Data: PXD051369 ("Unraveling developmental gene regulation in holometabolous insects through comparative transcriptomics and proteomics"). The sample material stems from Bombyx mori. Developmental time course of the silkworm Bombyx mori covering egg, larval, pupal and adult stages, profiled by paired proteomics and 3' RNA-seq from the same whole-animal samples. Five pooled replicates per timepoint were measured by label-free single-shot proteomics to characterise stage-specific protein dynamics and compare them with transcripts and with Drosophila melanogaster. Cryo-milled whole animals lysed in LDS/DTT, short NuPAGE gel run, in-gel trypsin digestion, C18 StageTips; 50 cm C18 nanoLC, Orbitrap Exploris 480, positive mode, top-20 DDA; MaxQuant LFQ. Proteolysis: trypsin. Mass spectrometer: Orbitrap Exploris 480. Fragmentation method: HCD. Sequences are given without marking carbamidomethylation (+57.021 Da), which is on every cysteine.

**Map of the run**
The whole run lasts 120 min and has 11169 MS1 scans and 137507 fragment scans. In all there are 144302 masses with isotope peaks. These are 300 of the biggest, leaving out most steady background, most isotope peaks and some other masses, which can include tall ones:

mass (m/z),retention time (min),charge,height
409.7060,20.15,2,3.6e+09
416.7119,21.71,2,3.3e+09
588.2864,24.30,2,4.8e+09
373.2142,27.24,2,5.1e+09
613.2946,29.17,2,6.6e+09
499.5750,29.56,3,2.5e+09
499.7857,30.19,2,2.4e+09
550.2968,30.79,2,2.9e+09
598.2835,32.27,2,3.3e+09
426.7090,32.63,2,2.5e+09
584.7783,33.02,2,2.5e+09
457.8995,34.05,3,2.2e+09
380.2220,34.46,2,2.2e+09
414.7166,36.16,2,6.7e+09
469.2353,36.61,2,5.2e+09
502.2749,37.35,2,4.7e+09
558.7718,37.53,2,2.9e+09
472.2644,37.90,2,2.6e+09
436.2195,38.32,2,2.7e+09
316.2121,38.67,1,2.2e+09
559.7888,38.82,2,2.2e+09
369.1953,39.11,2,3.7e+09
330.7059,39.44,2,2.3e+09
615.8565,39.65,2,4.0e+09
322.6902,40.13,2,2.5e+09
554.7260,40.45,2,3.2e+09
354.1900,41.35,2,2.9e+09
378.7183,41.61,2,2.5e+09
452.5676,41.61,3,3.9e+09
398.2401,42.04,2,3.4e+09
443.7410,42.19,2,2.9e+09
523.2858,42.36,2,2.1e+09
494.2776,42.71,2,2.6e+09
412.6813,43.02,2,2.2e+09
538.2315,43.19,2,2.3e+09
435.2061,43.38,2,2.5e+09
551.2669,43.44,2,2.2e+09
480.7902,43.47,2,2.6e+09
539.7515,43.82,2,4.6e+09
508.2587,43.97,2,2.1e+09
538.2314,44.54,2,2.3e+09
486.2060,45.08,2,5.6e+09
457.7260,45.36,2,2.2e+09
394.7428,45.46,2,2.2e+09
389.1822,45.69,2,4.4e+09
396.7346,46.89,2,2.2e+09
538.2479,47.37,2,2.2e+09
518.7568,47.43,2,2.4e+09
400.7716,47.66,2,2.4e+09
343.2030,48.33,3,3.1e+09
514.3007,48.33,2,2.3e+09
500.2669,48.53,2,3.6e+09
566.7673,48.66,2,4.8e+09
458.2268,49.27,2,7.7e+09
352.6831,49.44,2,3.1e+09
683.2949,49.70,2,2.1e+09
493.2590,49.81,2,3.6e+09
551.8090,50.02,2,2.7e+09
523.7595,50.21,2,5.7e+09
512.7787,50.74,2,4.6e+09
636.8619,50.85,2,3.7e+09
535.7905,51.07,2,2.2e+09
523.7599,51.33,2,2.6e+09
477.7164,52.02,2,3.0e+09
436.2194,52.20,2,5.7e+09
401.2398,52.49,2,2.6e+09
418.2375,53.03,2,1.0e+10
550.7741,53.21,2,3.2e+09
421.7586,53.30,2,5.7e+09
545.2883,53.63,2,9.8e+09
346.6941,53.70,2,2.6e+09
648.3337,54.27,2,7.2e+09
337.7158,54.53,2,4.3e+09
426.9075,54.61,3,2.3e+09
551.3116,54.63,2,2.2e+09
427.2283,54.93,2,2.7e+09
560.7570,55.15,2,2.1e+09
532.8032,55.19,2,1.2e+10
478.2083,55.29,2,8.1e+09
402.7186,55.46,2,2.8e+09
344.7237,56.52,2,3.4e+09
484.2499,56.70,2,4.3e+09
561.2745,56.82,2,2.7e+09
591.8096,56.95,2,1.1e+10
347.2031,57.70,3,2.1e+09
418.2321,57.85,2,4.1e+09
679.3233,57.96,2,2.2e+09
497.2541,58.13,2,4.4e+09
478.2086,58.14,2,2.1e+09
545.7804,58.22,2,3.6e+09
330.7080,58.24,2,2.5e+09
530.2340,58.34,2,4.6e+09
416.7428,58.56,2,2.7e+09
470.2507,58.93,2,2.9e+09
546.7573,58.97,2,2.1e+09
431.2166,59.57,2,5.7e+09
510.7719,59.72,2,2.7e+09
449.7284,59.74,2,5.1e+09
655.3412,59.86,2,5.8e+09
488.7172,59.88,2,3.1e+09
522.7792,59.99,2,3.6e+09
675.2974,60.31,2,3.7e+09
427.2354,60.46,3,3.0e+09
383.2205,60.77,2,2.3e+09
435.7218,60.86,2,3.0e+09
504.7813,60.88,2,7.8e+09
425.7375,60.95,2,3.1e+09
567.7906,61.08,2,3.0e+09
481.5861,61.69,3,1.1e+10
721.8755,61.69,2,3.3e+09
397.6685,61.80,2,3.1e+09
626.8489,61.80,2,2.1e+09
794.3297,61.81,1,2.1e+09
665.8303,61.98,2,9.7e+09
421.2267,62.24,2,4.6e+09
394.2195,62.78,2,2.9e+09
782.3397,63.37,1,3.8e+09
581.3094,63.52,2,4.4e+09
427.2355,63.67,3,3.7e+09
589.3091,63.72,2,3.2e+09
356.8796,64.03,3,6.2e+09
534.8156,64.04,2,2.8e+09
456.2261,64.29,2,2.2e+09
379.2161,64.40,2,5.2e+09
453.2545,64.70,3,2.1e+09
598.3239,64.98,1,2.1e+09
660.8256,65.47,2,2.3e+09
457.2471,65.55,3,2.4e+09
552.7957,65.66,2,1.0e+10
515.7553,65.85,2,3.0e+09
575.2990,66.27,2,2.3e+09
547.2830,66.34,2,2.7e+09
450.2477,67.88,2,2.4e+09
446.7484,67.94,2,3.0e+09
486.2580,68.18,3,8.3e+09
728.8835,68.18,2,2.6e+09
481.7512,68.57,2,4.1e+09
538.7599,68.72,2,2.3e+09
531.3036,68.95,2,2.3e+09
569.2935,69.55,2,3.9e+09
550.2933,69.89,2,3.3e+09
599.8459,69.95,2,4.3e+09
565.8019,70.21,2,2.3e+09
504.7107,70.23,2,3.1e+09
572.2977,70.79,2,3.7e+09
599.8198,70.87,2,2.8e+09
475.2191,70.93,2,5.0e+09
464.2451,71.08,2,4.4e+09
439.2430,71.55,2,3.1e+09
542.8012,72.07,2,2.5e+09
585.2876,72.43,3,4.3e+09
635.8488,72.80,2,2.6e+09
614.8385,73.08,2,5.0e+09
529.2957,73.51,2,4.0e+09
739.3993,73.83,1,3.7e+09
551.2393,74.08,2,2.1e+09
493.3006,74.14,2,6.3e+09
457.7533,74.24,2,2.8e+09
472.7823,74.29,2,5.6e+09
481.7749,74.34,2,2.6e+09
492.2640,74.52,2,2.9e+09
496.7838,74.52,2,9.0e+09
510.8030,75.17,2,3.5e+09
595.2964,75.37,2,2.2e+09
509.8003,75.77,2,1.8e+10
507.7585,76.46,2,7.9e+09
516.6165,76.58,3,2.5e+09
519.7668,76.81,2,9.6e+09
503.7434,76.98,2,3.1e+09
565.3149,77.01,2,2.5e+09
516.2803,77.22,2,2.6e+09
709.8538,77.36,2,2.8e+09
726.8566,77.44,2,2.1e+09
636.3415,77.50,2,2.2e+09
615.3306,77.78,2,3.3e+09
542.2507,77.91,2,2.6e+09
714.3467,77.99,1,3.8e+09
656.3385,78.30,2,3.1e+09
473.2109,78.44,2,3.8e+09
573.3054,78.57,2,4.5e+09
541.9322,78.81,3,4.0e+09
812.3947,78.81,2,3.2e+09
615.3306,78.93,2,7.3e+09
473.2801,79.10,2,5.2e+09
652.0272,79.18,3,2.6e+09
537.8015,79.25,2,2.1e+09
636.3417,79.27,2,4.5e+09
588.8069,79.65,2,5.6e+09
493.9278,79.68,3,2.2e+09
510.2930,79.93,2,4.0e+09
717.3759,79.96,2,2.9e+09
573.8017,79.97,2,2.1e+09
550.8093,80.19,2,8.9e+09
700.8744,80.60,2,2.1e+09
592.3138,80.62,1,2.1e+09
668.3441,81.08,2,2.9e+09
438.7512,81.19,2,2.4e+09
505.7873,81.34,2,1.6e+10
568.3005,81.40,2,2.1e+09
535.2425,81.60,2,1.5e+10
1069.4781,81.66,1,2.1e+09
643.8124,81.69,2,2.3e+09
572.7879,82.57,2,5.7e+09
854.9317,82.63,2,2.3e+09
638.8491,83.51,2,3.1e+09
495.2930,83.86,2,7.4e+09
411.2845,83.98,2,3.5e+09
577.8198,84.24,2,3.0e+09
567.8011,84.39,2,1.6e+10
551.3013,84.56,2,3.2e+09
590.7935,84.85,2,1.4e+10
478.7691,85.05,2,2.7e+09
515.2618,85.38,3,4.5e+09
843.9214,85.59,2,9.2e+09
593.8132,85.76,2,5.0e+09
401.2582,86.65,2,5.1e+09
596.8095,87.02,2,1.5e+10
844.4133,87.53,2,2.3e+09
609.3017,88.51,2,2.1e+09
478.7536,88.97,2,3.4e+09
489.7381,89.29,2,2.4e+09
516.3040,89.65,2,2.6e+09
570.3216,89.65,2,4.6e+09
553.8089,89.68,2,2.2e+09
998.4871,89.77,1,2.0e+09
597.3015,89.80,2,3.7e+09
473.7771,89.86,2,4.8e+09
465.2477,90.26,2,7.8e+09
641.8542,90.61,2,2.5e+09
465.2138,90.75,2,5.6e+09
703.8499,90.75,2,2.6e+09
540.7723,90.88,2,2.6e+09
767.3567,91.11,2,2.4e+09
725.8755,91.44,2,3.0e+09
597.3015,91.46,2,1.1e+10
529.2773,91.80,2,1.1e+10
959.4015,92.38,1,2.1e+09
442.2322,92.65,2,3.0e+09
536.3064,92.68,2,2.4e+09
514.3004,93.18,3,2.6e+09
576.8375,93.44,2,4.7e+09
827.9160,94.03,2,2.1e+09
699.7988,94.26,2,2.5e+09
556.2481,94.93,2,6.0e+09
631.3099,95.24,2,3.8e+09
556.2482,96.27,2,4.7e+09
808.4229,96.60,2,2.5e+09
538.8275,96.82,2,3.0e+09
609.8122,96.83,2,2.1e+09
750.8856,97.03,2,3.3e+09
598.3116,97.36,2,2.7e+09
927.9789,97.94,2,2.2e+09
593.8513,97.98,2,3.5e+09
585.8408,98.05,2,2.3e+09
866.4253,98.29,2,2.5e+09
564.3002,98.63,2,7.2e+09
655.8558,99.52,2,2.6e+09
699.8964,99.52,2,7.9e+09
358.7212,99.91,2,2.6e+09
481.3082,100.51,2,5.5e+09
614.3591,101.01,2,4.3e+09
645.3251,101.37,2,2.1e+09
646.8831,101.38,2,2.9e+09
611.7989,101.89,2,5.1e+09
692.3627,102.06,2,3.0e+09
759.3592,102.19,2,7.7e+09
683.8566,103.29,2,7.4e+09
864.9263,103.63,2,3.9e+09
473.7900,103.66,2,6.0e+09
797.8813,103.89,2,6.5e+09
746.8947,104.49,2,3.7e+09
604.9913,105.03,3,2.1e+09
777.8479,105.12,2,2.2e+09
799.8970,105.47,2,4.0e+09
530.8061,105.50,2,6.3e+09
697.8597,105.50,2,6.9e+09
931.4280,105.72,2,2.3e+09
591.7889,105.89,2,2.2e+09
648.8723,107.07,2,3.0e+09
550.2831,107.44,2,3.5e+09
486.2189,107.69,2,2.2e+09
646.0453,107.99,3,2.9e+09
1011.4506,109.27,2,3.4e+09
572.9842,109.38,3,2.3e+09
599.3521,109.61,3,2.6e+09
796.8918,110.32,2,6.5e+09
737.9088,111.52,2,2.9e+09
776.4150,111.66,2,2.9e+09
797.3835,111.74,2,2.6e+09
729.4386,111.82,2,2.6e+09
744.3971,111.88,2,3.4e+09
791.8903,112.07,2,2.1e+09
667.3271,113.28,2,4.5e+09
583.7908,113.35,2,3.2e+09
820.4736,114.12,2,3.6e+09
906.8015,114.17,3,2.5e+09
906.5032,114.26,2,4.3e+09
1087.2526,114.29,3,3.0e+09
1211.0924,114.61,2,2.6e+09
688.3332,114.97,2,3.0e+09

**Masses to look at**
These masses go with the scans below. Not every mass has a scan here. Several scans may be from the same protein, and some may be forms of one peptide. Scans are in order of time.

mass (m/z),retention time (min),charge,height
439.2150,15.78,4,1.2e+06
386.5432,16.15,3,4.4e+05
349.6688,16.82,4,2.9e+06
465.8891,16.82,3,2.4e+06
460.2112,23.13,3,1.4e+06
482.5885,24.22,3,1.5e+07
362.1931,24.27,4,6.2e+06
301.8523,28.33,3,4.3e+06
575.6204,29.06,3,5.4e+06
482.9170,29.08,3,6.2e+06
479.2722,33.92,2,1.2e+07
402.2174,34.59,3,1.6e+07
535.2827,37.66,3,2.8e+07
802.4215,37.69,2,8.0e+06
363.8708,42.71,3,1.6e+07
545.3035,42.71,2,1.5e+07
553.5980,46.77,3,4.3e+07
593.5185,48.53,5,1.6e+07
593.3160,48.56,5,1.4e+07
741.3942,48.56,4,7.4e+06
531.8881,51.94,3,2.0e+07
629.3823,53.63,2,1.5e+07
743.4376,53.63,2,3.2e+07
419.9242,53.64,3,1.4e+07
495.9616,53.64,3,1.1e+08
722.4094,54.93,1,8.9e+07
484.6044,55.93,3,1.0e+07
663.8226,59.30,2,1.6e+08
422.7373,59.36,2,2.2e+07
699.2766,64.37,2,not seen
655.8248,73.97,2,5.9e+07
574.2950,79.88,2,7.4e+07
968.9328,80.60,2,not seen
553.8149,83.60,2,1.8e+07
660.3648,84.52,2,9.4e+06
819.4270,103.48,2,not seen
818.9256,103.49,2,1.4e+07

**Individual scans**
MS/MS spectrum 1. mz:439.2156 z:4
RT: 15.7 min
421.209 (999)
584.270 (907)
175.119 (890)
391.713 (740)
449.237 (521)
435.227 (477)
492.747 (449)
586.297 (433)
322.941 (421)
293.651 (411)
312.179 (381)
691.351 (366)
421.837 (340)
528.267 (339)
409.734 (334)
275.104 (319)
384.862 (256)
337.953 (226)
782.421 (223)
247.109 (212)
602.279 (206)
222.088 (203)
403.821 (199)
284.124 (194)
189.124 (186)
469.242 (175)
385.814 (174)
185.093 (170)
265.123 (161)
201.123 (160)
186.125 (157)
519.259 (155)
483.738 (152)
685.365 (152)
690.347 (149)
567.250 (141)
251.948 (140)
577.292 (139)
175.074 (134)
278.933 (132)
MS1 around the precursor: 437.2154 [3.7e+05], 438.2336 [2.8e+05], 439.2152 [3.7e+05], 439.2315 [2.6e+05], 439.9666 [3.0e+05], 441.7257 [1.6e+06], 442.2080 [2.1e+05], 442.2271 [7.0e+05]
Candidates:
- ETKQDPADSPVHHHR, 99%
Protein: Reticulon-like protein (A0A8R2M013)
Fragment matches: y1 175.119; int. SP 185.093; int. DPA 284.124; y4^2 293.651; y2 312.179; y10^3 384.862; y6^2 391.713; y7^2 435.227; y3 449.237; b4-18 469.242; y8-18^2 483.738; y8^2 492.747; y9-18^2 519.259; y9^2 528.267; b5-18 584.270; y4 586.297; b5 602.279; y5 685.365; y6 782.421

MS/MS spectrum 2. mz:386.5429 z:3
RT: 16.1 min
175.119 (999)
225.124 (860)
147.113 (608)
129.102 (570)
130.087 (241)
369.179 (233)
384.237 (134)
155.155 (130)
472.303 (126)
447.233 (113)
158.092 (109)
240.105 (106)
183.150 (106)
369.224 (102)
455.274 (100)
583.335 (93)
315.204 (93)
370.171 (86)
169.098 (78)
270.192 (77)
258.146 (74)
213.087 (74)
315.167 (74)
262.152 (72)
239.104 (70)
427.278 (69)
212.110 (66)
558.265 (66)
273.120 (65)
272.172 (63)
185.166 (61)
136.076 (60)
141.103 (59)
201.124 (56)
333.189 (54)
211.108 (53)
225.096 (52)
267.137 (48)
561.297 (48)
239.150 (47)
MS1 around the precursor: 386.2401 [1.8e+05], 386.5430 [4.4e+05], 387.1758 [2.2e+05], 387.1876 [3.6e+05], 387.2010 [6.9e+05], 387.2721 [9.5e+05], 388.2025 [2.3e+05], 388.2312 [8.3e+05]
Candidates:
- RLNAQQNASR, 99%
Protein: Mitochondrial import receptor subunit TOM20 homolog (A0A8R2AGQ8)
Fragment matches: y1-17 158.092; y1 175.119; y2 262.152; b2 270.192; int. NAS 273.120; y3 333.189; b3 384.237; a4 427.278; y4 447.233; b4 455.274; y5-17 558.265; b5 583.335

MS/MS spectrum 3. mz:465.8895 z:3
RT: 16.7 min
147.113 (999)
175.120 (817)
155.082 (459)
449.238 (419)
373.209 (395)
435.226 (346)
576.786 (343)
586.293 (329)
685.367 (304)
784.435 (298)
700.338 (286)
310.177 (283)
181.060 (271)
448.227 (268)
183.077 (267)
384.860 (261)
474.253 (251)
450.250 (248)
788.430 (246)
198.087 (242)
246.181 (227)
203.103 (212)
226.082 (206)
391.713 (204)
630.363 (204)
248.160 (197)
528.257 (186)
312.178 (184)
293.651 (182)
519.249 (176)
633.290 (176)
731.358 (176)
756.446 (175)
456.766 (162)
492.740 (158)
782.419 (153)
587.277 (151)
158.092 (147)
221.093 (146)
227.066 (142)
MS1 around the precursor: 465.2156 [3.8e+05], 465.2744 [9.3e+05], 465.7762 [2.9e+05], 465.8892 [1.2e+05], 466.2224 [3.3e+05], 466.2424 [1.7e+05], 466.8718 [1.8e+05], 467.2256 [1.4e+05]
Against scan 1, the neutral mass is about 358.19 Da lighter. Shared peaks include scan 1's y4^2, y5, y6, y6^2, y7^2, y8^2, y9^2 and y10^3.
Candidates:
- QDPADSPVHHHR, 99%
Protein: Reticulon-like protein (A0A8R2M013)
Fragment matches: y1-17 158.092; y1 175.120; b2-18 226.082; b2-17 227.066; y4^2 293.651; y2 312.178; y10^3 384.860; y6^2 391.713; y7^2 435.226; y3 449.238; y8^2 492.740; y9-18^2 519.249; y9^2 528.257; y10^2 576.786; y4 586.293; y5 685.367; y6 782.419

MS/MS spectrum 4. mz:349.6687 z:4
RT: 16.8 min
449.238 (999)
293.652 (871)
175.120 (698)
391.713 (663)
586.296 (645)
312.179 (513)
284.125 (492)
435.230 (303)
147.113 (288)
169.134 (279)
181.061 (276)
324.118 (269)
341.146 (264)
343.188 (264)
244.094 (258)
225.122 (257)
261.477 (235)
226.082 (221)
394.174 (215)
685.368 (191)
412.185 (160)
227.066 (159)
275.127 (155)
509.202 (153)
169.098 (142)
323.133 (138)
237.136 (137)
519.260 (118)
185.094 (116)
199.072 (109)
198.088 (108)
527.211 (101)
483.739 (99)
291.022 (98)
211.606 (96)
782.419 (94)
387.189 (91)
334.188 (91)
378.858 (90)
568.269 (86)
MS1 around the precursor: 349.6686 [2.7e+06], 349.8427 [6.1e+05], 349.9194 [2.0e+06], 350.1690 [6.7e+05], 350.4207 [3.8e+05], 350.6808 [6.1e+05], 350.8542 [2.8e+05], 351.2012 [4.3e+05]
Same neutral mass as scan 3, in a different charge state and at about the same time. The peaks in common include that scan's y2, y3, y4, y4^2, y5, y6, y6^2 and y7^2.
Candidates:
- QDPADSPVHHHR, 99%
Protein: Reticulon-like protein (A0A8R2M013)
Fragment matches: int. PA 169.098; y1 175.120; int. SP 185.094; y3^2 225.122; b2-18 226.082; b2-17 227.066; int. VH 237.136; b2 244.094; y6^3 261.477; int. HH 275.127; int. DPA 284.125; y4^2 293.652; y2 312.179; b3-18 323.133; b3-17 324.118; int. PVH 334.188; b3 341.146; y5^2 343.188; y6^2 391.713; b4-18 394.174; b4 412.185; y7^2 435.230; y3 449.238; y8-18^2 483.739; b5-18 509.202; y9-18^2 519.260; b5 527.211; y10-17^2 568.269; y4 586.296; y5 685.368; y6 782.419

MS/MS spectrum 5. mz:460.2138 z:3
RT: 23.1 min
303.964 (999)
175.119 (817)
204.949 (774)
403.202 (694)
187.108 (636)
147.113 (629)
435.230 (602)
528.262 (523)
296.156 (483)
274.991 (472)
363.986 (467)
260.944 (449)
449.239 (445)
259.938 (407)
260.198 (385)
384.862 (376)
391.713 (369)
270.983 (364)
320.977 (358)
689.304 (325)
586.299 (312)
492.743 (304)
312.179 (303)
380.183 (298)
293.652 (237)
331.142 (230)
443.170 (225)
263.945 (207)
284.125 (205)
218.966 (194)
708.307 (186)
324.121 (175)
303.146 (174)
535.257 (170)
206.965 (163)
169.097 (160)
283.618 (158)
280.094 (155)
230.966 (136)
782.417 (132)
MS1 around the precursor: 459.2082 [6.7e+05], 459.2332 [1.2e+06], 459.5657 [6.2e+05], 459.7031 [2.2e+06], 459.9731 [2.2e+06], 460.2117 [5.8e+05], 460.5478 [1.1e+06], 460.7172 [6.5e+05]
Against scan 4, the neutral mass is about 17.03 Da lighter. Shared peaks include scan 4's y1, y2, y3, y4, y4^2, y6, y6^2 and y7^2. Moved by the same mass: that scan's b3 to 324.121.
Candidates:
- (-17.03)-QDPADSPVHHHR, 99%
Protein: Reticulon-like protein (A0A8R2M013)
Fragment matches: y1 175.119; int. DPA 284.125; y4^2 293.652; y2 312.179; b3 324.121; y10^3 384.862; y6^2 391.713; y7^2 435.230; y3 449.239; y8^2 492.743; y9^2 528.262; y4 586.299; y6 782.417

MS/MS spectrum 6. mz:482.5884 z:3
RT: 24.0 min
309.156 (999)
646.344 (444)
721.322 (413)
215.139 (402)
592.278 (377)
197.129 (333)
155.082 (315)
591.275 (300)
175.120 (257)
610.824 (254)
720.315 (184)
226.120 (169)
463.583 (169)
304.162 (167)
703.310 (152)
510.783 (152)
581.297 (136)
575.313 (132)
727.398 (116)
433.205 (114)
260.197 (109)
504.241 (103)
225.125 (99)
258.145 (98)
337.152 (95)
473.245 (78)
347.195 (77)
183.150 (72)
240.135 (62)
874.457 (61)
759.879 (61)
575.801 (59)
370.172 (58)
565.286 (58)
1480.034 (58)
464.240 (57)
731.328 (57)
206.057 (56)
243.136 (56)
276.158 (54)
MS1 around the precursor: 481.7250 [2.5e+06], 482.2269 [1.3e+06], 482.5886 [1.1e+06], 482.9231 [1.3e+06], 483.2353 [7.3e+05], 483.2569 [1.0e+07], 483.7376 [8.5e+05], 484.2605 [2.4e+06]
Candidates:
- GPAAEHRPPSVAEK, 99%
Protein: Reticulon-like protein (A0A8R2M013)
Fragment matches: b2 155.082; b3 226.120; int. PAA 240.135; y2-18 258.145; y2 276.158; y3 347.195; y13^3 463.583; y9^2 510.783; y10^2 575.313; int. PPSVAE 581.297; y11^2 610.824; y12^2 646.344; y7 727.398
Probably mixed in: ELESAEER, charge 2, m/z 481.72; its peaks: y1 175.120; b2 243.136; y2 304.162; y3 433.205; y4 504.241; y5 591.275; y6 720.315

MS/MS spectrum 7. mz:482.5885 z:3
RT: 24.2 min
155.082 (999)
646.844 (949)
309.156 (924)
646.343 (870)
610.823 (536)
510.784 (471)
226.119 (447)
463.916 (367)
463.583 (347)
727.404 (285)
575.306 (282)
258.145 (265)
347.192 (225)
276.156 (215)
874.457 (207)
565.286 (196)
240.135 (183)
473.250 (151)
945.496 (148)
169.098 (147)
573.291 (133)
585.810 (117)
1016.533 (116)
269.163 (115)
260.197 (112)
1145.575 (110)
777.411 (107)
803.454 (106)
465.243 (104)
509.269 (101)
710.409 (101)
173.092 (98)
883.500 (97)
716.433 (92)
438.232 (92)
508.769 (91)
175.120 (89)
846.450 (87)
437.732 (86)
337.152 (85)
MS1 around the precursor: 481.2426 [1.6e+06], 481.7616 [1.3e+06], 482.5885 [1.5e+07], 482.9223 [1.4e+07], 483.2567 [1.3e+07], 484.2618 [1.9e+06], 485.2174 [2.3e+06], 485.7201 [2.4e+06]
The same precursor as scan 6 and at about the same time. Shared peaks include scan 6's y2, y3, y7, y9^2, y10^2, y11^2, y12^2 and y13^3.
Candidates:
- GPAAEHRPPSVAEK, 99%
Protein: Reticulon-like protein (A0A8R2M013)
Fragment matches: b2 155.082; int. PA 169.098; b3 226.119; int. PAA 240.135; y2-18 258.145; y2 276.156; y3 347.192; y13^3 463.583; y13^3+i 463.916; y9^2 510.784; y10^2 575.306; b12^2 585.810; y11^2 610.823; y12^2 646.343; y12^2+i 646.844; y7 727.404; y8 883.500

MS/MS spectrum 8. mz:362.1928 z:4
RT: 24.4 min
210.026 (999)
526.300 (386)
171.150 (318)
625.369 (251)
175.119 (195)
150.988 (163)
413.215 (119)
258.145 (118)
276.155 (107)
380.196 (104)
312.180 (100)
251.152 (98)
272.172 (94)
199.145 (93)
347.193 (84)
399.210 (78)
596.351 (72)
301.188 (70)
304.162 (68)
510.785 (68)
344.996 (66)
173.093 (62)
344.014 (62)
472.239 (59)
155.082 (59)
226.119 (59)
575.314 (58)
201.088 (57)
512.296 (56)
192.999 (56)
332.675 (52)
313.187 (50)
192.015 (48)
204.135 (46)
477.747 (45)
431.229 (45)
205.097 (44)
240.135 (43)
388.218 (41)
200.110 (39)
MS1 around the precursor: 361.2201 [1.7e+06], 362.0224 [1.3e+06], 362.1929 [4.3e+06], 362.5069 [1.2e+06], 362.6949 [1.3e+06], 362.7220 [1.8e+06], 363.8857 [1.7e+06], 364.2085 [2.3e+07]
Same neutral mass as scan 6, at another charge and at about the same time. The peaks in common include scan 6's b2, b3, y2, y3 and y9^2.
Candidates:
- GPAAEHRPPSVAEK, 90%
Protein: Reticulon-like protein (A0A8R2M013)
Fragment matches: b2 155.082; b3 226.119; y2-18 258.145; y2 276.155; y3 347.193; y12^3 431.229; y9^2 510.785

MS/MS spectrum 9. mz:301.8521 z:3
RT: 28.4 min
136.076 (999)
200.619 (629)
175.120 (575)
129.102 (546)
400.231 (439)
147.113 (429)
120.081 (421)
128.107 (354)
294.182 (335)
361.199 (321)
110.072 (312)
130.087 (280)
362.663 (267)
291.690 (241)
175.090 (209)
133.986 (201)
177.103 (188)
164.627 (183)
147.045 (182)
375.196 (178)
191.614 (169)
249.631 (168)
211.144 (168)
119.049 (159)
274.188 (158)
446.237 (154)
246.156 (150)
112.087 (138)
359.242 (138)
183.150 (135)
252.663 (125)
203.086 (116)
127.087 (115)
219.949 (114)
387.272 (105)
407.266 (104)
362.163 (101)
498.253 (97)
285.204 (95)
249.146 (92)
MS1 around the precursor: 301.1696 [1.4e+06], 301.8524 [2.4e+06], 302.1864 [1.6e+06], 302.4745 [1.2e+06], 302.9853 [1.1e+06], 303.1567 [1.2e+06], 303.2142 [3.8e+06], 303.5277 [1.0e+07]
Candidates:
- RKDPLFK, 99%
Protein: Mitochondrial import receptor subunit TOM20 homolog (A0A8R2AGQ8)
Fragment matches: imm R-17 112.087; imm F 120.081; y1-18 129.102; y1-17 130.087; y1 147.113; b3-18^2 191.614; b3^2 200.619; b4^2 249.146; y4^2 252.663; b2 285.204; y2 294.182; b3 400.231; y3 407.266

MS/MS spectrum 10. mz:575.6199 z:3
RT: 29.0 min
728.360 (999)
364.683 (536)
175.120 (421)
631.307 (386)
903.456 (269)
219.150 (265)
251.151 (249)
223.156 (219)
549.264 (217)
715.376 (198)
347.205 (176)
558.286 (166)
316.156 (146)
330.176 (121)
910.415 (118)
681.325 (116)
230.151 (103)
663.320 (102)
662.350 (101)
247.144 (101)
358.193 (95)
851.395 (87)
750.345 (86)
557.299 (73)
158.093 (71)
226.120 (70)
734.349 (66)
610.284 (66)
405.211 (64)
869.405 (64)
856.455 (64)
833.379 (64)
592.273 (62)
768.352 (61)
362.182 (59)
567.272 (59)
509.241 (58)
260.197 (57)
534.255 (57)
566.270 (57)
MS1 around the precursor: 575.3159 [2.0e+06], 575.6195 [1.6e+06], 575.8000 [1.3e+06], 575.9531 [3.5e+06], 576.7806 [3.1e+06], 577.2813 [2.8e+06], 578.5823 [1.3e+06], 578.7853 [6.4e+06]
Candidates:
- HLEETASTKPPETER, 99%
Protein: PAT complex subunit CCDC47 (101738481, A0A8R1WK87)
Fragment matches: y1-17 158.093; y1 175.120; a2 223.156; int. TK 230.151; b2 251.151; y5^2 316.156; b3-18 362.182; y6^2 364.683; y3 405.211; b4 509.241; y4 534.255; y10^2 558.286; b5-18 592.273; b5 610.284; y5 631.307; b6 681.325; y6 728.360; b7-18 750.345; b7 768.352; b8-18 851.395; y7 856.455; b8 869.405

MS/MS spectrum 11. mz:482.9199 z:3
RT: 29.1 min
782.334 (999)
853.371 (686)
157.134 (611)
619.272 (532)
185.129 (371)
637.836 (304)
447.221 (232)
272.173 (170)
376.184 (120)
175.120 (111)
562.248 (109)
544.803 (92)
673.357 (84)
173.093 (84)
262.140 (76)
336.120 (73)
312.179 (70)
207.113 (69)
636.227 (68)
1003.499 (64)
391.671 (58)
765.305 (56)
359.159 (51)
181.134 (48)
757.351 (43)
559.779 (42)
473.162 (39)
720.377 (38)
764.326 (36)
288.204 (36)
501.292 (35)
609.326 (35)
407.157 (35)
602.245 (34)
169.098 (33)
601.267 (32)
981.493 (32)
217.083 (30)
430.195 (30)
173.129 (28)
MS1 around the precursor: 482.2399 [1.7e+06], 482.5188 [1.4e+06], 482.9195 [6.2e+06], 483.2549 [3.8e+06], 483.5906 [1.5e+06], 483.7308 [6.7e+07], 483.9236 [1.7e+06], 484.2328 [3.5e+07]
Candidates:
- TAGESPLHRPEPR, 99%
Protein: Reticulon-like protein (A0A8R2M013)
Fragment matches: b2 173.093; y1 175.120; y2 272.173; b4 359.159; y8^2 501.292; y9^2 544.803; y10^2 609.326; y11^2 637.836; y12^2 673.357

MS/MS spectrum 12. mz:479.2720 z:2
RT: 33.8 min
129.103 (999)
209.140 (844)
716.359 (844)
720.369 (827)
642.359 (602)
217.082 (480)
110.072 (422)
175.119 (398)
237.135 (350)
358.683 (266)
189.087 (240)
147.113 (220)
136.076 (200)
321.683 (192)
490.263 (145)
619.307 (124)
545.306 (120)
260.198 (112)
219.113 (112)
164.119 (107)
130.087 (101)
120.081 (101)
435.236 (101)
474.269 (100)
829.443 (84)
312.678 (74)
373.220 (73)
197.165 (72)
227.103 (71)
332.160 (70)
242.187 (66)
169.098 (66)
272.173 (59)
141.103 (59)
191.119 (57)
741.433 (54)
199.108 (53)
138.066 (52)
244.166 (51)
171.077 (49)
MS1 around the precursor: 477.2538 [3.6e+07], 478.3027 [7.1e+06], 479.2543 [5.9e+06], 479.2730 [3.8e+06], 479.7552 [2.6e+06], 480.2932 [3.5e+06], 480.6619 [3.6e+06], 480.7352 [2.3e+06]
Candidates:
- KLPEVSER, 99%
Protein: Mitochondrial import receptor subunit TOM20 homolog (A0A8R2AGQ8)
Fragment matches: y1 175.119; b2 242.187; y6^2 358.683; y4 490.263; y5 619.307; y6 716.359; y7 829.443
Probably mixed in: SEVPATPTR, charge 2, m/z 479.25; its peaks: b2 217.082; y3 373.220; y4 474.269; y5 545.306; y6 642.359

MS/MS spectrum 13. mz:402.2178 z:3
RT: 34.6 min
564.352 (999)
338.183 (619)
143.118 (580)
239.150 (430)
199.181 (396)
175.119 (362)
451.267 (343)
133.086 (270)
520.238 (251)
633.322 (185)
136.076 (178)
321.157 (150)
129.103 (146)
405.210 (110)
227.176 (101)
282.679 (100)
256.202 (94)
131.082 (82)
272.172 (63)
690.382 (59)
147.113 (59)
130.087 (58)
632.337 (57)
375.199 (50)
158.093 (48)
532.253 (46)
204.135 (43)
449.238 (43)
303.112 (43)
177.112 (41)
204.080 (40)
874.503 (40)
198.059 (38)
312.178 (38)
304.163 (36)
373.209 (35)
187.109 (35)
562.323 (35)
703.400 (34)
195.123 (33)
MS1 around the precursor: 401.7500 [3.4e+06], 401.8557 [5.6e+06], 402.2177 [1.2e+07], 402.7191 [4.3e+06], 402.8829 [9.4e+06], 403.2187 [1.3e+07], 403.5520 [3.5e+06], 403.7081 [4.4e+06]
Candidates:
- VCAALQLHHR, 90%
Protein: PAT complex subunit CCDC47 (101738481, A0A8R1WK87)
Fragment matches: y1-17 158.093; y1 175.119; y2 312.178; y3 449.238; y4 562.323; y5 690.382; y7 874.503

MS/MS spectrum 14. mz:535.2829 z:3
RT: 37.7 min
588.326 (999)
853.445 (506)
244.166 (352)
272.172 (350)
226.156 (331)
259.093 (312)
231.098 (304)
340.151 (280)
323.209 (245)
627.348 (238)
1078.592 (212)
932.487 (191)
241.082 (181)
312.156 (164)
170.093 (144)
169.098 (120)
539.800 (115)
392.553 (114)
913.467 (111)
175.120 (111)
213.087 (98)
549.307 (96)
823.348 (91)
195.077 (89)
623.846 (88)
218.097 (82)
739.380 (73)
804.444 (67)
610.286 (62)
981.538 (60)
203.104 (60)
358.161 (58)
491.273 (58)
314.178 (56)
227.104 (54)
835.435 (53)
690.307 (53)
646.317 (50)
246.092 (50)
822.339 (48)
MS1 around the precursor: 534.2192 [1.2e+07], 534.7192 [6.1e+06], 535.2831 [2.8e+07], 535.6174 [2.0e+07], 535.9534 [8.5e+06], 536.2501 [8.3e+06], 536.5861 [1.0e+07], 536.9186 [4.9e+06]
Candidates:
- EEVAPPKPEPASQPK, 99%
Protein: Reticulon-like protein (A0A8R2M013)
Fragment matches: int. AP 169.098; y2-18 226.156; int. PE 227.104; a2 231.098; b2-18 241.082; y2 244.166; b2 259.093; y6^2 314.178; int. PPK 323.209; b3-18 340.151; b3 358.161; y9^2 491.273; y10^2 539.800; int. PPKPE 549.307; y11^2 588.326; int. PEPASQ 610.286; y12^2 623.846; y6 627.348; y8-18 835.435; y8 853.445; y9 981.538; y10 1078.592

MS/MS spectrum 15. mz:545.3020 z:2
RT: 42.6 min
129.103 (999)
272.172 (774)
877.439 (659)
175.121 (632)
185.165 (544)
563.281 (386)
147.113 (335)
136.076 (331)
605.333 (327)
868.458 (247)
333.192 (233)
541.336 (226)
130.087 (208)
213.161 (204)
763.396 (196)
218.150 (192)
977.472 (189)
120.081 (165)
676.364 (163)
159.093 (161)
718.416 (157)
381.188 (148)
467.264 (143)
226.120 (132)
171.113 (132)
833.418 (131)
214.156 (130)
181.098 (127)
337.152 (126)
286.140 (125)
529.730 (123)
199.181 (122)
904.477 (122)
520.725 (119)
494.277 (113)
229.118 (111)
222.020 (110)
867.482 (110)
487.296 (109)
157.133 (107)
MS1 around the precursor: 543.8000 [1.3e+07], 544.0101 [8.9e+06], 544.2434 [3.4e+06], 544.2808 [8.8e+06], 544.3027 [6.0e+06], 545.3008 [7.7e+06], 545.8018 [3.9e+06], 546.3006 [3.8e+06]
Candidates:
- LVNSISATER, 99%
Protein: PHD finger protein 12 (A0A8R2R2U6)
Fragment matches: y1 175.121; a2 185.165; b2 213.161; y5 563.281; y6 676.364; y7 763.396; y8 877.439

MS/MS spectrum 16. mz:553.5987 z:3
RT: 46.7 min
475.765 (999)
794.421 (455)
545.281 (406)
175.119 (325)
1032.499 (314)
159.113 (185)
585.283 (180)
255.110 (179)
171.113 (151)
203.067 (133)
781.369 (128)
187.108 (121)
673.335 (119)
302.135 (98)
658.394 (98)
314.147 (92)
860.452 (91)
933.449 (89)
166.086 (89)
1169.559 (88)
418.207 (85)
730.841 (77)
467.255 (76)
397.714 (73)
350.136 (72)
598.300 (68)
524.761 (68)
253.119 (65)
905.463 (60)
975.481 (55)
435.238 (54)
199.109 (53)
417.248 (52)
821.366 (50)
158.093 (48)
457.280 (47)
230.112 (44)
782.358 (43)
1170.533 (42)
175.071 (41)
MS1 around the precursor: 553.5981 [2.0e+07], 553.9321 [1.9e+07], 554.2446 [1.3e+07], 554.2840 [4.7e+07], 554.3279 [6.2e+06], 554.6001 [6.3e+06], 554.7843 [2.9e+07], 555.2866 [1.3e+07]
Candidates: unknown

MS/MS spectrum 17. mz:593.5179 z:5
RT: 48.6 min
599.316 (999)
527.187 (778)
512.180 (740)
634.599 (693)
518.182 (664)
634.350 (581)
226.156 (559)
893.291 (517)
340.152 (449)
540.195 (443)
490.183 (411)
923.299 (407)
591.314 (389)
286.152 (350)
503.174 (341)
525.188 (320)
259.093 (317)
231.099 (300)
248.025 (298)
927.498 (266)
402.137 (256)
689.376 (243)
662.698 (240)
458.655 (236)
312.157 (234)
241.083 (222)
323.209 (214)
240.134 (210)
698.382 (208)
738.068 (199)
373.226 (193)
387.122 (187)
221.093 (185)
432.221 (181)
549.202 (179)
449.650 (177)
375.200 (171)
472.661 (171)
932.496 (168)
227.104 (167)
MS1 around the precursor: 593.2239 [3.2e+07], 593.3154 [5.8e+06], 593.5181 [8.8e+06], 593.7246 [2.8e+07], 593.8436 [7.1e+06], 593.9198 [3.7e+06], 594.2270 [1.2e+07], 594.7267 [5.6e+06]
Candidates:
- EEVAPPKPEPASQPKPVPVEEKPEPTR as its M+1 isotope, 90%
Protein: Reticulon-like protein (A0A8R2M013)
Fragment matches: a2 231.099; b2-18 241.083; b2 259.093; int. PPK 323.209; b3-18 340.152; y3 373.226; y10^2 591.314; y5 599.316; y18^3 662.698; y12^2 689.376; y20^3 738.068

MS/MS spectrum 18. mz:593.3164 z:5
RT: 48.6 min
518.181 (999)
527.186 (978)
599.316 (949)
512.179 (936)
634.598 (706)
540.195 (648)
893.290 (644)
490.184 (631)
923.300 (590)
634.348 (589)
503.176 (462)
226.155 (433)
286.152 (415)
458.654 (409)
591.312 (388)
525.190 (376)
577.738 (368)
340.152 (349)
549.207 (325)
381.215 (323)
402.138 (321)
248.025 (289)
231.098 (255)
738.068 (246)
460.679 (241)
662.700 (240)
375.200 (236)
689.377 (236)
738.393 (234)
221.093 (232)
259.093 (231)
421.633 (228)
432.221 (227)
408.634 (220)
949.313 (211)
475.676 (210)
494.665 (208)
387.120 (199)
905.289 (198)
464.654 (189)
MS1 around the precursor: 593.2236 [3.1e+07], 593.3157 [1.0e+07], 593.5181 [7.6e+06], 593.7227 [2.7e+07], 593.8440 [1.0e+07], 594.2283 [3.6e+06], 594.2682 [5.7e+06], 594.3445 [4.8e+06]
Candidates:
- EEVAPPKPEPASQPKPVPVEEKPEPTR, 90%
Protein: Reticulon-like protein (A0A8R2M013)
Fragment matches: a2 231.098; b2 259.093; y7^3 286.152; b3-18 340.152; y10^2 591.312; y5 599.316; y18^3 662.700; y12^2 689.377; y20^3 738.068

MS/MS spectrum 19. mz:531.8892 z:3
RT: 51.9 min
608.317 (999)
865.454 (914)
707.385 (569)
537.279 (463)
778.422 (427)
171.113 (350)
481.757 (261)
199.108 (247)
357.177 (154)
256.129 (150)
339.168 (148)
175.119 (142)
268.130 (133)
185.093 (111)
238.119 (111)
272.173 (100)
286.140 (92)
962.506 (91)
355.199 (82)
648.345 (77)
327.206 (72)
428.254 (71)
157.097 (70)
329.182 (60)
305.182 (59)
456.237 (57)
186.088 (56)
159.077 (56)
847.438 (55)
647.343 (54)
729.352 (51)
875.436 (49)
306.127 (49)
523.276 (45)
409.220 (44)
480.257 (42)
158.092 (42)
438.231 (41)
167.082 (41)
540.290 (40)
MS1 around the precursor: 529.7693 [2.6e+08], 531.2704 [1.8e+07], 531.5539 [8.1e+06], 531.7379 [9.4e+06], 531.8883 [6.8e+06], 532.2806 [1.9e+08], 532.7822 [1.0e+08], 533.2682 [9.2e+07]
Candidates:
- DQDSTDDFEHLDR as its M+1 isotope, 55%
Protein: Reticulon-like protein (A0A8R2M013), if the peptide is right
Fragment matches: y1-17 158.092; y1 175.119; y4 540.290

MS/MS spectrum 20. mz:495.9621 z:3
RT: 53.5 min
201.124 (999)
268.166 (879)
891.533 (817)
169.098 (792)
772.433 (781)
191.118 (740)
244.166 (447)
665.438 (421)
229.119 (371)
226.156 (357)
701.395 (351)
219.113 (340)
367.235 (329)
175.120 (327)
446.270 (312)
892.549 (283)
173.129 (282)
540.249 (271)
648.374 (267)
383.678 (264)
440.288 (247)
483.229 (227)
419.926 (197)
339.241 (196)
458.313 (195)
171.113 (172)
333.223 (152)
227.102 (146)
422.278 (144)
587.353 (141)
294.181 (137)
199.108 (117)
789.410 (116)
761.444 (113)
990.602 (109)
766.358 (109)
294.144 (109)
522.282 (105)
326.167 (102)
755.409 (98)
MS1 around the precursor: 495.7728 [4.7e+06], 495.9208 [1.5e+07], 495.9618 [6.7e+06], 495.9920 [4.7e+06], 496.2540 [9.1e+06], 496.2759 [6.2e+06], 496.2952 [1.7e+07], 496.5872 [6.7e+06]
Candidates:
- VEPAVVPEPKPVPK, 99%
Protein: Reticulon-like protein (A0A8R2M013)
Fragment matches: a2 201.124; y2-18 226.156; b2 229.119; y2 244.166; int. PAV 268.166; int. PVP 294.181; y6^2 333.223; int. PAVV 367.235; y12^3 419.926; y4-18 422.278; y4 440.288; y8^2 446.270; int. PEPKPV 648.374; y6 665.438; y8 891.533; y9 990.602

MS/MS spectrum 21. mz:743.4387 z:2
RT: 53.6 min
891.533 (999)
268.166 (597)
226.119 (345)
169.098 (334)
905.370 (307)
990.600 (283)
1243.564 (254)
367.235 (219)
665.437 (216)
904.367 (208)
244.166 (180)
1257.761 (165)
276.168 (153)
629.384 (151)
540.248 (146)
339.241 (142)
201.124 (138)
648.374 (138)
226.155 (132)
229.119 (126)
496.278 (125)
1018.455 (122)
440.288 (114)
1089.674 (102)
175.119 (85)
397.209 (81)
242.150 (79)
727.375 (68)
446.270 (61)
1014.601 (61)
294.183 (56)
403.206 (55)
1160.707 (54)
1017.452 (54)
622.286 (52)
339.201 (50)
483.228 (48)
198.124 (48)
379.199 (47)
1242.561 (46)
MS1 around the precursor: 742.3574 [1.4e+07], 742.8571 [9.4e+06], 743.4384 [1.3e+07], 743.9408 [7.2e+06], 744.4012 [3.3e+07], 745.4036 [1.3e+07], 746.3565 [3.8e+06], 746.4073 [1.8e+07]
The same neutral mass as scan 20, at another charge and at about the same time. The peaks in common include scan 20's b2, y2, y4, y6, y8, y8^2 and y9.
Candidates:
- VEPAVVPEPKPVPK, 99%
Protein: Reticulon-like protein (A0A8R2M013)
Fragment matches: int. PA 169.098; a2 201.124; y2-18 226.155; b2 229.119; y2 244.166; int. PAV 268.166; int. PVP 294.183; int. PAVV 367.235; b4-18 379.199; b4 397.209; y4 440.288; y8^2 446.270; b5 496.278; y12^2 629.384; int. PEPKPV 648.374; y6 665.437; y8 891.533; y9 990.600; y10 1089.674; y11 1160.707; y12 1257.761

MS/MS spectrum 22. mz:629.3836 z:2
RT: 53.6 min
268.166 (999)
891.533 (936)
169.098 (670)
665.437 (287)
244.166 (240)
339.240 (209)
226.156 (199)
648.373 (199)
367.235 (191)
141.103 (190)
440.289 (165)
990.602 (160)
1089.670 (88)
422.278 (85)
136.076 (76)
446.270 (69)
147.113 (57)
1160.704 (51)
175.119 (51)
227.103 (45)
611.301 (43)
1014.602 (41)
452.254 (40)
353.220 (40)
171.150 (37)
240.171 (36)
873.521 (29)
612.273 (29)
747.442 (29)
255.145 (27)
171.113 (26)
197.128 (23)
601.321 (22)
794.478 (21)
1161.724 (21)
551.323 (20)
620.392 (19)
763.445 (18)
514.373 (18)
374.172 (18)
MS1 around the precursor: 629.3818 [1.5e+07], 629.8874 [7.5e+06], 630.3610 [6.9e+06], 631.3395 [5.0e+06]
Against scan 21, this peptide measures about 228.11 Da lighter. The two peak together, so the shorter may have broken off the longer in the ion source. Shared peaks include that scan's y2, y4, y6, y8, y8^2, y9, y10 and y11. Moved by the same mass: that scan's b4 to 169.098 (b2 here), b5 to 268.166 (b3 here).
Candidates:
- PAVVPEPKPVPK, 99%
Protein: Reticulon-like protein (A0A8R2M013)
Fragment matches: a2 141.103; y1 147.113; b2 169.098; int. AV 171.113; int. VP 197.128; y2-18 226.156; int. PE 227.103; a3 240.171; y2 244.166; b3 268.166; a4 339.240; b4 367.235; y4-18 422.278; y4 440.289; y8^2 446.270; int. PEPK 452.254; int. PEPKPV 648.373; y6 665.437; y7 794.478; y8-18 873.521; y8 891.533; y9 990.602; b10 1014.602; y10 1089.670; y11 1160.704

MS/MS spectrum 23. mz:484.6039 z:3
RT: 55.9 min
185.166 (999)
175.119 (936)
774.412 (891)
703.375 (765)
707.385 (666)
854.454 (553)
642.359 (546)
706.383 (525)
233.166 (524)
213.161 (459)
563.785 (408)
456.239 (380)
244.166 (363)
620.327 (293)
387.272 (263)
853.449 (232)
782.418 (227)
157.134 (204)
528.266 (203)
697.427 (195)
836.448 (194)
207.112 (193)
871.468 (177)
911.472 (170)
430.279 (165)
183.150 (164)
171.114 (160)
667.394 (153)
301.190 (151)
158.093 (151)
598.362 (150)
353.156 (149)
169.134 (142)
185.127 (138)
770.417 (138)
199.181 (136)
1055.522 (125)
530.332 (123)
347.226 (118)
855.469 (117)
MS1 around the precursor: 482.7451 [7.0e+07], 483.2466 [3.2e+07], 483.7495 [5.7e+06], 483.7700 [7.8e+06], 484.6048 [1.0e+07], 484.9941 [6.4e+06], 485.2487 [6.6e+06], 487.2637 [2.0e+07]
Candidates:
- VLLAGSHAGSGDVLR, 99%
Protein: WD repeat-containing protein 89 (101735497, A0A8R1WFU7)
Fragment matches: int. LA-28 157.134; y1-17 158.093; y1 175.119; int. LA 185.127; a2 185.166; b2 213.161; int. AGSH 353.156; y3 387.272; y9^2 456.239; y11^2 528.266; y12^2 563.785; y13^2 620.327; y7 703.375; y8 774.412; y9 911.472; y11 1055.522

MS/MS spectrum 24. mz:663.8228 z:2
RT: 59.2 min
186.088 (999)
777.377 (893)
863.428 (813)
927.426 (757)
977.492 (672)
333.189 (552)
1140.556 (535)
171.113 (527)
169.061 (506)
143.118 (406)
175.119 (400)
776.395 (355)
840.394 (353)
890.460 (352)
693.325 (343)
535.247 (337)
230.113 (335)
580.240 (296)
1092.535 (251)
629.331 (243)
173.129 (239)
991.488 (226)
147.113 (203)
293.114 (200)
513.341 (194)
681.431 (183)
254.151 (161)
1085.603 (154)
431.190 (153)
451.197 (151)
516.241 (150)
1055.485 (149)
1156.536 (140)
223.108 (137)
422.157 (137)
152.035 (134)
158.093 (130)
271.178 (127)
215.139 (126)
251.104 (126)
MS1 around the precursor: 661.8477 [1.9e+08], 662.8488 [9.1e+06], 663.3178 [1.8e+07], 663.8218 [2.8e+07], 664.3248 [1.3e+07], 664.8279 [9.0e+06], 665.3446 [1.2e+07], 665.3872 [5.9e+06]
Candidates:
- VATQSFLEM(+15.99)ER, 99%
Protein: Reticulon-like protein (A0A8R2M013)
Fragment matches: a2 143.118; y1-17 158.093; b2 171.113; y1 175.119; b3-18 254.151; y3 451.197; y4-64 516.241; y4 580.240; y5-64 629.331; y5 693.325; y6-64 776.395; y6 840.394; y7-64 863.428; y7 927.426; y8-64 991.488; y8 1055.485; y9-64 1092.535; y9 1156.536

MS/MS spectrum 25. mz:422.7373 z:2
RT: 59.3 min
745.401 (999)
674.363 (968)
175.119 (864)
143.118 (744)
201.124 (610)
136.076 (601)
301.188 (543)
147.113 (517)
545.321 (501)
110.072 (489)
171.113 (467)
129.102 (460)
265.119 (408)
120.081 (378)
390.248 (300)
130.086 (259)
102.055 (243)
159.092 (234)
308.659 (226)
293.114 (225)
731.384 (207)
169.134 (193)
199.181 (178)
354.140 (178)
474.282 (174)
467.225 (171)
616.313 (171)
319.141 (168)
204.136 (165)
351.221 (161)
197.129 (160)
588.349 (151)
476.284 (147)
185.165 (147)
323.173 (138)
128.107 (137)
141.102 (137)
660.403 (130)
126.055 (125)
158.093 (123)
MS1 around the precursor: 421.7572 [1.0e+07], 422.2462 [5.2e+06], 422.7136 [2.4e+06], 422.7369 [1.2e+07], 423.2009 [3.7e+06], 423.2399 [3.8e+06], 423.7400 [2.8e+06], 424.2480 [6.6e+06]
Candidates:
- VAEAWLR, 98%
Protein: PAT complex subunit CCDC47 (101738481, A0A8R1WK87)
Fragment matches: imm E 102.055; a2 143.118; y1-17 158.093; imm W 159.092; b2 171.113; y1 175.119; y3 474.282; y4 545.321; y5 674.363; y6 745.401

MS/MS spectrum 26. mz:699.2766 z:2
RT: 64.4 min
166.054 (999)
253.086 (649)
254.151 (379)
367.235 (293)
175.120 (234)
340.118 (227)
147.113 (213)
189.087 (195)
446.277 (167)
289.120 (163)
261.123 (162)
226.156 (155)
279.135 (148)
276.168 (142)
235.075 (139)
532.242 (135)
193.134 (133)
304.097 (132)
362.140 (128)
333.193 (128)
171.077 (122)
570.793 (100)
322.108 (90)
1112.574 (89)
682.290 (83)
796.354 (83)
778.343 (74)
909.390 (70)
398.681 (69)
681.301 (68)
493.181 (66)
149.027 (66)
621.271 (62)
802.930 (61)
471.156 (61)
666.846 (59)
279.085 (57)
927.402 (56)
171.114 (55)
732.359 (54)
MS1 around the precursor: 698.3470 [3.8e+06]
Candidates: unidentified

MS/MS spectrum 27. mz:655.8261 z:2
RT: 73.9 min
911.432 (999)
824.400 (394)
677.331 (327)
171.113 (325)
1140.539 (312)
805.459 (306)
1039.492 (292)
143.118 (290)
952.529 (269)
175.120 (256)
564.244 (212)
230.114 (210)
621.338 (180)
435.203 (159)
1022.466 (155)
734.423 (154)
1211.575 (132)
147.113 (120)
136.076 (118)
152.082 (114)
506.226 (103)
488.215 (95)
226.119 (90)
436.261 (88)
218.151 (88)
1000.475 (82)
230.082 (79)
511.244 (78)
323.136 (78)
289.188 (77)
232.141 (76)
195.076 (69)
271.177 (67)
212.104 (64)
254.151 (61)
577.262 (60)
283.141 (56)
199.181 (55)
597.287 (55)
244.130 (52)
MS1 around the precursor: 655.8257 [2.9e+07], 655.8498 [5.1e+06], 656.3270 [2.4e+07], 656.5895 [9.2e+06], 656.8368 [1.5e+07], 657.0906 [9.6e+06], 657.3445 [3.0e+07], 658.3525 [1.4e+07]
Compared with scan 24, the neutral mass is about 15.99 Da lighter. Recurring here: that scan's b2 and y1. Shifted by that mass: scan 24's y3 to 435.203, y4 to 564.244, y5 to 677.331, y6 to 824.400, y7 to 911.432.
Candidates:
- VATQSFLEMER, 99%
Protein: Reticulon-like protein (A0A8R2M013)
Fragment matches: a2 143.118; b2 171.113; y1 175.120; int. TQ-18 212.104; int. TQ 230.114; b3-18 254.151; y3 435.203; y8-18^2 511.244; y4 564.244; y10-18^2 597.287; y5 677.331; y6 824.400; y7 911.432; y8-17 1022.466; y8 1039.492; y9 1140.539; y10 1211.575
Probably mixed in: DDKFALGQFAAK, charge 2, m/z 655.84; its peaks: y1 147.113; y2 218.151; y3 289.188; b4 506.226; b5 577.262; y6 621.338; y7 734.423; y8 805.459; y9 952.529

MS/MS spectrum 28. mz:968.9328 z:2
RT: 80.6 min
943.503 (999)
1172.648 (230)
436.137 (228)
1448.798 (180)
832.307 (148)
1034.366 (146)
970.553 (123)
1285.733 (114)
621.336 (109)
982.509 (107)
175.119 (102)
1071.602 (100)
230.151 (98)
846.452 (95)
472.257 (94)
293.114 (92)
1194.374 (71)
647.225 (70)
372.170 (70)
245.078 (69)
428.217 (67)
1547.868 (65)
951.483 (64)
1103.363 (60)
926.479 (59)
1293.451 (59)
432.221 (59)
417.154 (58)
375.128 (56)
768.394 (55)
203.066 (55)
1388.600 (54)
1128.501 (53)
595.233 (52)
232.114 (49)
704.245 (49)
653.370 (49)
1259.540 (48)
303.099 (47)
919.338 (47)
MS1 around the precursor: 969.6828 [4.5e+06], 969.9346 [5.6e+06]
Candidates: unassigned

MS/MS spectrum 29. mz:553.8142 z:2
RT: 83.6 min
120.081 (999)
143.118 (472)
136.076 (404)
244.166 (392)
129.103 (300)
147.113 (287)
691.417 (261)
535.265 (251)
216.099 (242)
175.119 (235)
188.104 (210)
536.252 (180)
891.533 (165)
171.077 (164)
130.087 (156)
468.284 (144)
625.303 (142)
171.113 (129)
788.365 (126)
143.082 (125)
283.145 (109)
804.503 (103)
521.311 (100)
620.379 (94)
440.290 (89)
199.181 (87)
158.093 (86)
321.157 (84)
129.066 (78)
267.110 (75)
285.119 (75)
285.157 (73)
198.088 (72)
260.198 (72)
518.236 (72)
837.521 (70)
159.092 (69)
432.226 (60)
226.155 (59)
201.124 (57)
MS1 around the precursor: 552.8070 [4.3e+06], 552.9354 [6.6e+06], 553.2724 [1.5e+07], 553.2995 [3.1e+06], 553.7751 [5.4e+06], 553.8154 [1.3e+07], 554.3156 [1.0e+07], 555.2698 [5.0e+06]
Candidates:
- NTSIAVNFLK, 99%
Protein: PAT complex subunit CCDC47 (101738481, A0A8R1WK87)
Fragment matches: imm F 120.081; y1-18 129.103; y1-17 130.087; int. AV-28 143.118; y1 147.113; int. AV 171.113; a2 188.104; b2-18 198.088; int. SI 201.124; b2 216.099; y2 260.198; b3-18 285.119; int. AVN 285.157; int. AVNF 432.226; y4 521.311; y5 620.379; y6 691.417; y7 804.503; y8 891.533

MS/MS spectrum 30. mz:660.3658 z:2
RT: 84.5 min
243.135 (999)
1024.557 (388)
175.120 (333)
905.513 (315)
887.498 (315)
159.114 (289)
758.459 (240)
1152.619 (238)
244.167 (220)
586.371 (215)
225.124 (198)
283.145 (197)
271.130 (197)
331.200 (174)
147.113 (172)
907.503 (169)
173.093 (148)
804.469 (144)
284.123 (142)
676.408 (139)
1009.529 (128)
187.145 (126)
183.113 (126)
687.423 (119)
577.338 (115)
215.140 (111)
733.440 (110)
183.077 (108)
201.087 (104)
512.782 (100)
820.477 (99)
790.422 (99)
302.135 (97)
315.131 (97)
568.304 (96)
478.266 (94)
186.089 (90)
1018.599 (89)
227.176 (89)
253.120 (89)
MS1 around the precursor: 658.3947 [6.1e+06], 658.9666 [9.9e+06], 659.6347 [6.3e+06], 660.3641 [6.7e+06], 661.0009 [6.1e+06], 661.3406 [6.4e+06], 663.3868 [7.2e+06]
Candidates:
- EATLTQVVFSPK, 99%
Protein: WD repeat-containing protein 89 (101735497, A0A8R1WFU7)
Fragment matches: y1 147.113; a2 173.093; b2-18 183.077; b2 201.087; y2 244.167; b3-18 284.123; b3 302.135; y3 331.200; y4 478.266; y5 577.338; y6 676.408; y7 804.469; y8-18 887.498; y8 905.513; y9 1018.599

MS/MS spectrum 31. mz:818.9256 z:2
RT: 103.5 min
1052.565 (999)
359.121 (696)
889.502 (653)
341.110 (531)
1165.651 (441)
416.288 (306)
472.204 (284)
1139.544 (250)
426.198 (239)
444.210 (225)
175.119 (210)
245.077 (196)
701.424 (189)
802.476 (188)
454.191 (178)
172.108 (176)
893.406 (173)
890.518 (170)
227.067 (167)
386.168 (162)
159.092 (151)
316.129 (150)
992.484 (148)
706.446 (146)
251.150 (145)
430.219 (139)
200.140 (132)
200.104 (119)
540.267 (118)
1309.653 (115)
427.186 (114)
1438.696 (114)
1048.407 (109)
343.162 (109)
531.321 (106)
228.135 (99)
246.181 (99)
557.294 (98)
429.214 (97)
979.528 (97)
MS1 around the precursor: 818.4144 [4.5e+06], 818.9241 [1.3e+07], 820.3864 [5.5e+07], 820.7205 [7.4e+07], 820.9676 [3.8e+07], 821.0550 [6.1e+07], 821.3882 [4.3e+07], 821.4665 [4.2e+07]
Candidates:
- EDNLLYSTGLDGLVK, 99%
Protein: WD repeat-containing protein 89 (101735497, A0A8R1WFU7)
Fragment matches: int. NL-28 200.140; b2-18 227.067; int. NL 228.135; b2 245.077; y2 246.181; b3-18 341.110; int. DNL 343.162; b3 359.121; y4 416.288; a4 444.210; b4-18 454.191; b4 472.204; y5 531.321; y7 701.424; y8 802.476; y9 889.502; y10 1052.565; y11 1165.651

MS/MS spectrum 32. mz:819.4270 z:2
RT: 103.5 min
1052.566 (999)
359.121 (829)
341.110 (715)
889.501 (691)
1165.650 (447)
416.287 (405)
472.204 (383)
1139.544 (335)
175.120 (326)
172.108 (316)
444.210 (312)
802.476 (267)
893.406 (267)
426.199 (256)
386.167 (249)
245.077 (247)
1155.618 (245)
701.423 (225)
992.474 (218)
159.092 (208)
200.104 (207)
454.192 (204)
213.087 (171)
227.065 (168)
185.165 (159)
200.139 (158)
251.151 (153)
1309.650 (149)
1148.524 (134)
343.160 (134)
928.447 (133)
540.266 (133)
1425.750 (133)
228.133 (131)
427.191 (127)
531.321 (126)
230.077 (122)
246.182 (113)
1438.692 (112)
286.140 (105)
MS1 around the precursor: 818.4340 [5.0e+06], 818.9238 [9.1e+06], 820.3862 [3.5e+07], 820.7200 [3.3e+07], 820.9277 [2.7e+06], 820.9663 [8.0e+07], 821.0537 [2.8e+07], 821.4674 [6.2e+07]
Candidates:
- EDNLLYSTGLDGLVK as its M+1 isotope, 99%
Protein: WD repeat-containing protein 89 (101735497, A0A8R1WFU7)
Fragment matches: int. NL-28 200.139; b2-18 227.065; int. NL 228.133; int. DN 230.077; b2 245.077; y2 246.182; int. GLD 286.140; b3-18 341.110; int. DNL 343.160; b3 359.121; y4 416.287; a4 444.210; b4-18 454.192; b4 472.204; y5 531.321; y7 701.423; y8 802.476; y9 889.501; y10 1052.566; y11 1165.650

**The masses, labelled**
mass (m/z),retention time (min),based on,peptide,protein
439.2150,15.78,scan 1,ETKQDPADSPVHHHR,Reticulon-like protein (A0A8R2M013)
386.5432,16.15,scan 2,RLNAQQNASR,Mitochondrial import receptor subunit TOM20 homolog (A0A8R2AGQ8)
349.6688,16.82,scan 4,QDPADSPVHHHR,Reticulon-like protein (A0A8R2M013)
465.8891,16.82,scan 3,QDPADSPVHHHR,Reticulon-like protein (A0A8R2M013)
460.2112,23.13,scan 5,(-17.03)-QDPADSPVHHHR,Reticulon-like protein (A0A8R2M013)
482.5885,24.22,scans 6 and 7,GPAAEHRPPSVAEK,Reticulon-like protein (A0A8R2M013)
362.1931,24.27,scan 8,GPAAEHRPPSVAEK,Reticulon-like protein (A0A8R2M013)
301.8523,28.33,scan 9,RKDPLFK,Mitochondrial import receptor subunit TOM20 homolog (A0A8R2AGQ8)
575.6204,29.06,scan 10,HLEETASTKPPETER,PAT complex subunit CCDC47 (A0A8R1WK87)
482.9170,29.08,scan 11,TAGESPLHRPEPR,Reticulon-like protein (A0A8R2M013)
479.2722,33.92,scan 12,KLPEVSER,Mitochondrial import receptor subunit TOM20 homolog (A0A8R2AGQ8)
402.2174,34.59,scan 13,VCAALQLHHR,PAT complex subunit CCDC47 (A0A8R1WK87)
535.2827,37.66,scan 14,EEVAPPKPEPASQPK,Reticulon-like protein (A0A8R2M013)
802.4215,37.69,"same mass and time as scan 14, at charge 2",EEVAPPKPEPASQPK,Reticulon-like protein (A0A8R2M013)
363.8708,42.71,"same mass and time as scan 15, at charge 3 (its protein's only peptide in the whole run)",LVNSISATER,PHD finger protein 12 (A0A8R2R2U6) (rests on one peptide)
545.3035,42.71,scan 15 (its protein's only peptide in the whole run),LVNSISATER,PHD finger protein 12 (A0A8R2R2U6) (rests on one peptide)
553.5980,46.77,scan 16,unknown,-
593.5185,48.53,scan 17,EEVAPPKPEPASQPKPVPVEEKPEPTR as its M+1 isotope,Reticulon-like protein (A0A8R2M013)
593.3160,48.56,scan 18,EEVAPPKPEPASQPKPVPVEEKPEPTR,Reticulon-like protein (A0A8R2M013)
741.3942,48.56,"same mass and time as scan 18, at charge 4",EEVAPPKPEPASQPKPVPVEEKPEPTR,Reticulon-like protein (A0A8R2M013)
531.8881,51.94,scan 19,DQDSTDDFEHLDR as its M+1 isotope (uncertain),"Reticulon-like protein (A0A8R2M013), if the peptide is right"
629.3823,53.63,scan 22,PAVVPEPKPVPK,Reticulon-like protein (A0A8R2M013)
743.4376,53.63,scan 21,VEPAVVPEPKPVPK,Reticulon-like protein (A0A8R2M013)
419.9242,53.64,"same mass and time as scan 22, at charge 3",PAVVPEPKPVPK,Reticulon-like protein (A0A8R2M013)
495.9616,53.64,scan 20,VEPAVVPEPKPVPK,Reticulon-like protein (A0A8R2M013)
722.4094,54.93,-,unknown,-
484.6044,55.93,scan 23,VLLAGSHAGSGDVLR,WD repeat-containing protein 89 (A0A8R1WFU7)
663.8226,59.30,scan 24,VATQSFLEM(+15.99)ER,Reticulon-like protein (A0A8R2M013)
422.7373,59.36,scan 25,VAEAWLR,PAT complex subunit CCDC47 (A0A8R1WK87)
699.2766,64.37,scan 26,unknown,-
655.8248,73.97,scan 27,VATQSFLEMER,Reticulon-like protein (A0A8R2M013)
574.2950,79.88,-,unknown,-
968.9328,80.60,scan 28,unknown,-
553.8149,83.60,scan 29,NTSIAVNFLK,PAT complex subunit CCDC47 (A0A8R1WK87)
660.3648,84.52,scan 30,EATLTQVVFSPK,WD repeat-containing protein 89 (A0A8R1WFU7)
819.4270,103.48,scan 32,EDNLLYSTGLDGLVK as its M+1 isotope,WD repeat-containing protein 89 (A0A8R1WFU7)
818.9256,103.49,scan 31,EDNLLYSTGLDGLVK,WD repeat-containing protein 89 (A0A8R1WFU7)

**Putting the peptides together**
- Scans 1, 3, 4, 5, 6, 7, 8, 11, 14, 17, 18, 20, 21, 22, 24 and 27: 9 peptides of Reticulon-like protein (A0A8R2M013). These scans cover residues 41-80, 98-110, 152-165 and 172-198 of its 420 residues. Scan 19 may belong here too.
- Scans 2, 9 and 12: 3 peptides of Mitochondrial import receptor subunit TOM20 homolog (A0A8R2AGQ8). These scans cover residues 32-38, 45-54 and 130-137 of its 155 residues.
- Scans 10, 13, 25 and 29: 4 peptides of PAT complex subunit CCDC47 (101738481, A0A8R1WK87). These scans cover residues 150-159, 307-316, 332-346 and 397-403 of its 464 residues.
- Scans 23, 30, 31 and 32: 3 peptides of WD repeat-containing protein 89 (101735497, A0A8R1WFU7). These scans cover residues 84-110 and 293-307 of its 383 residues.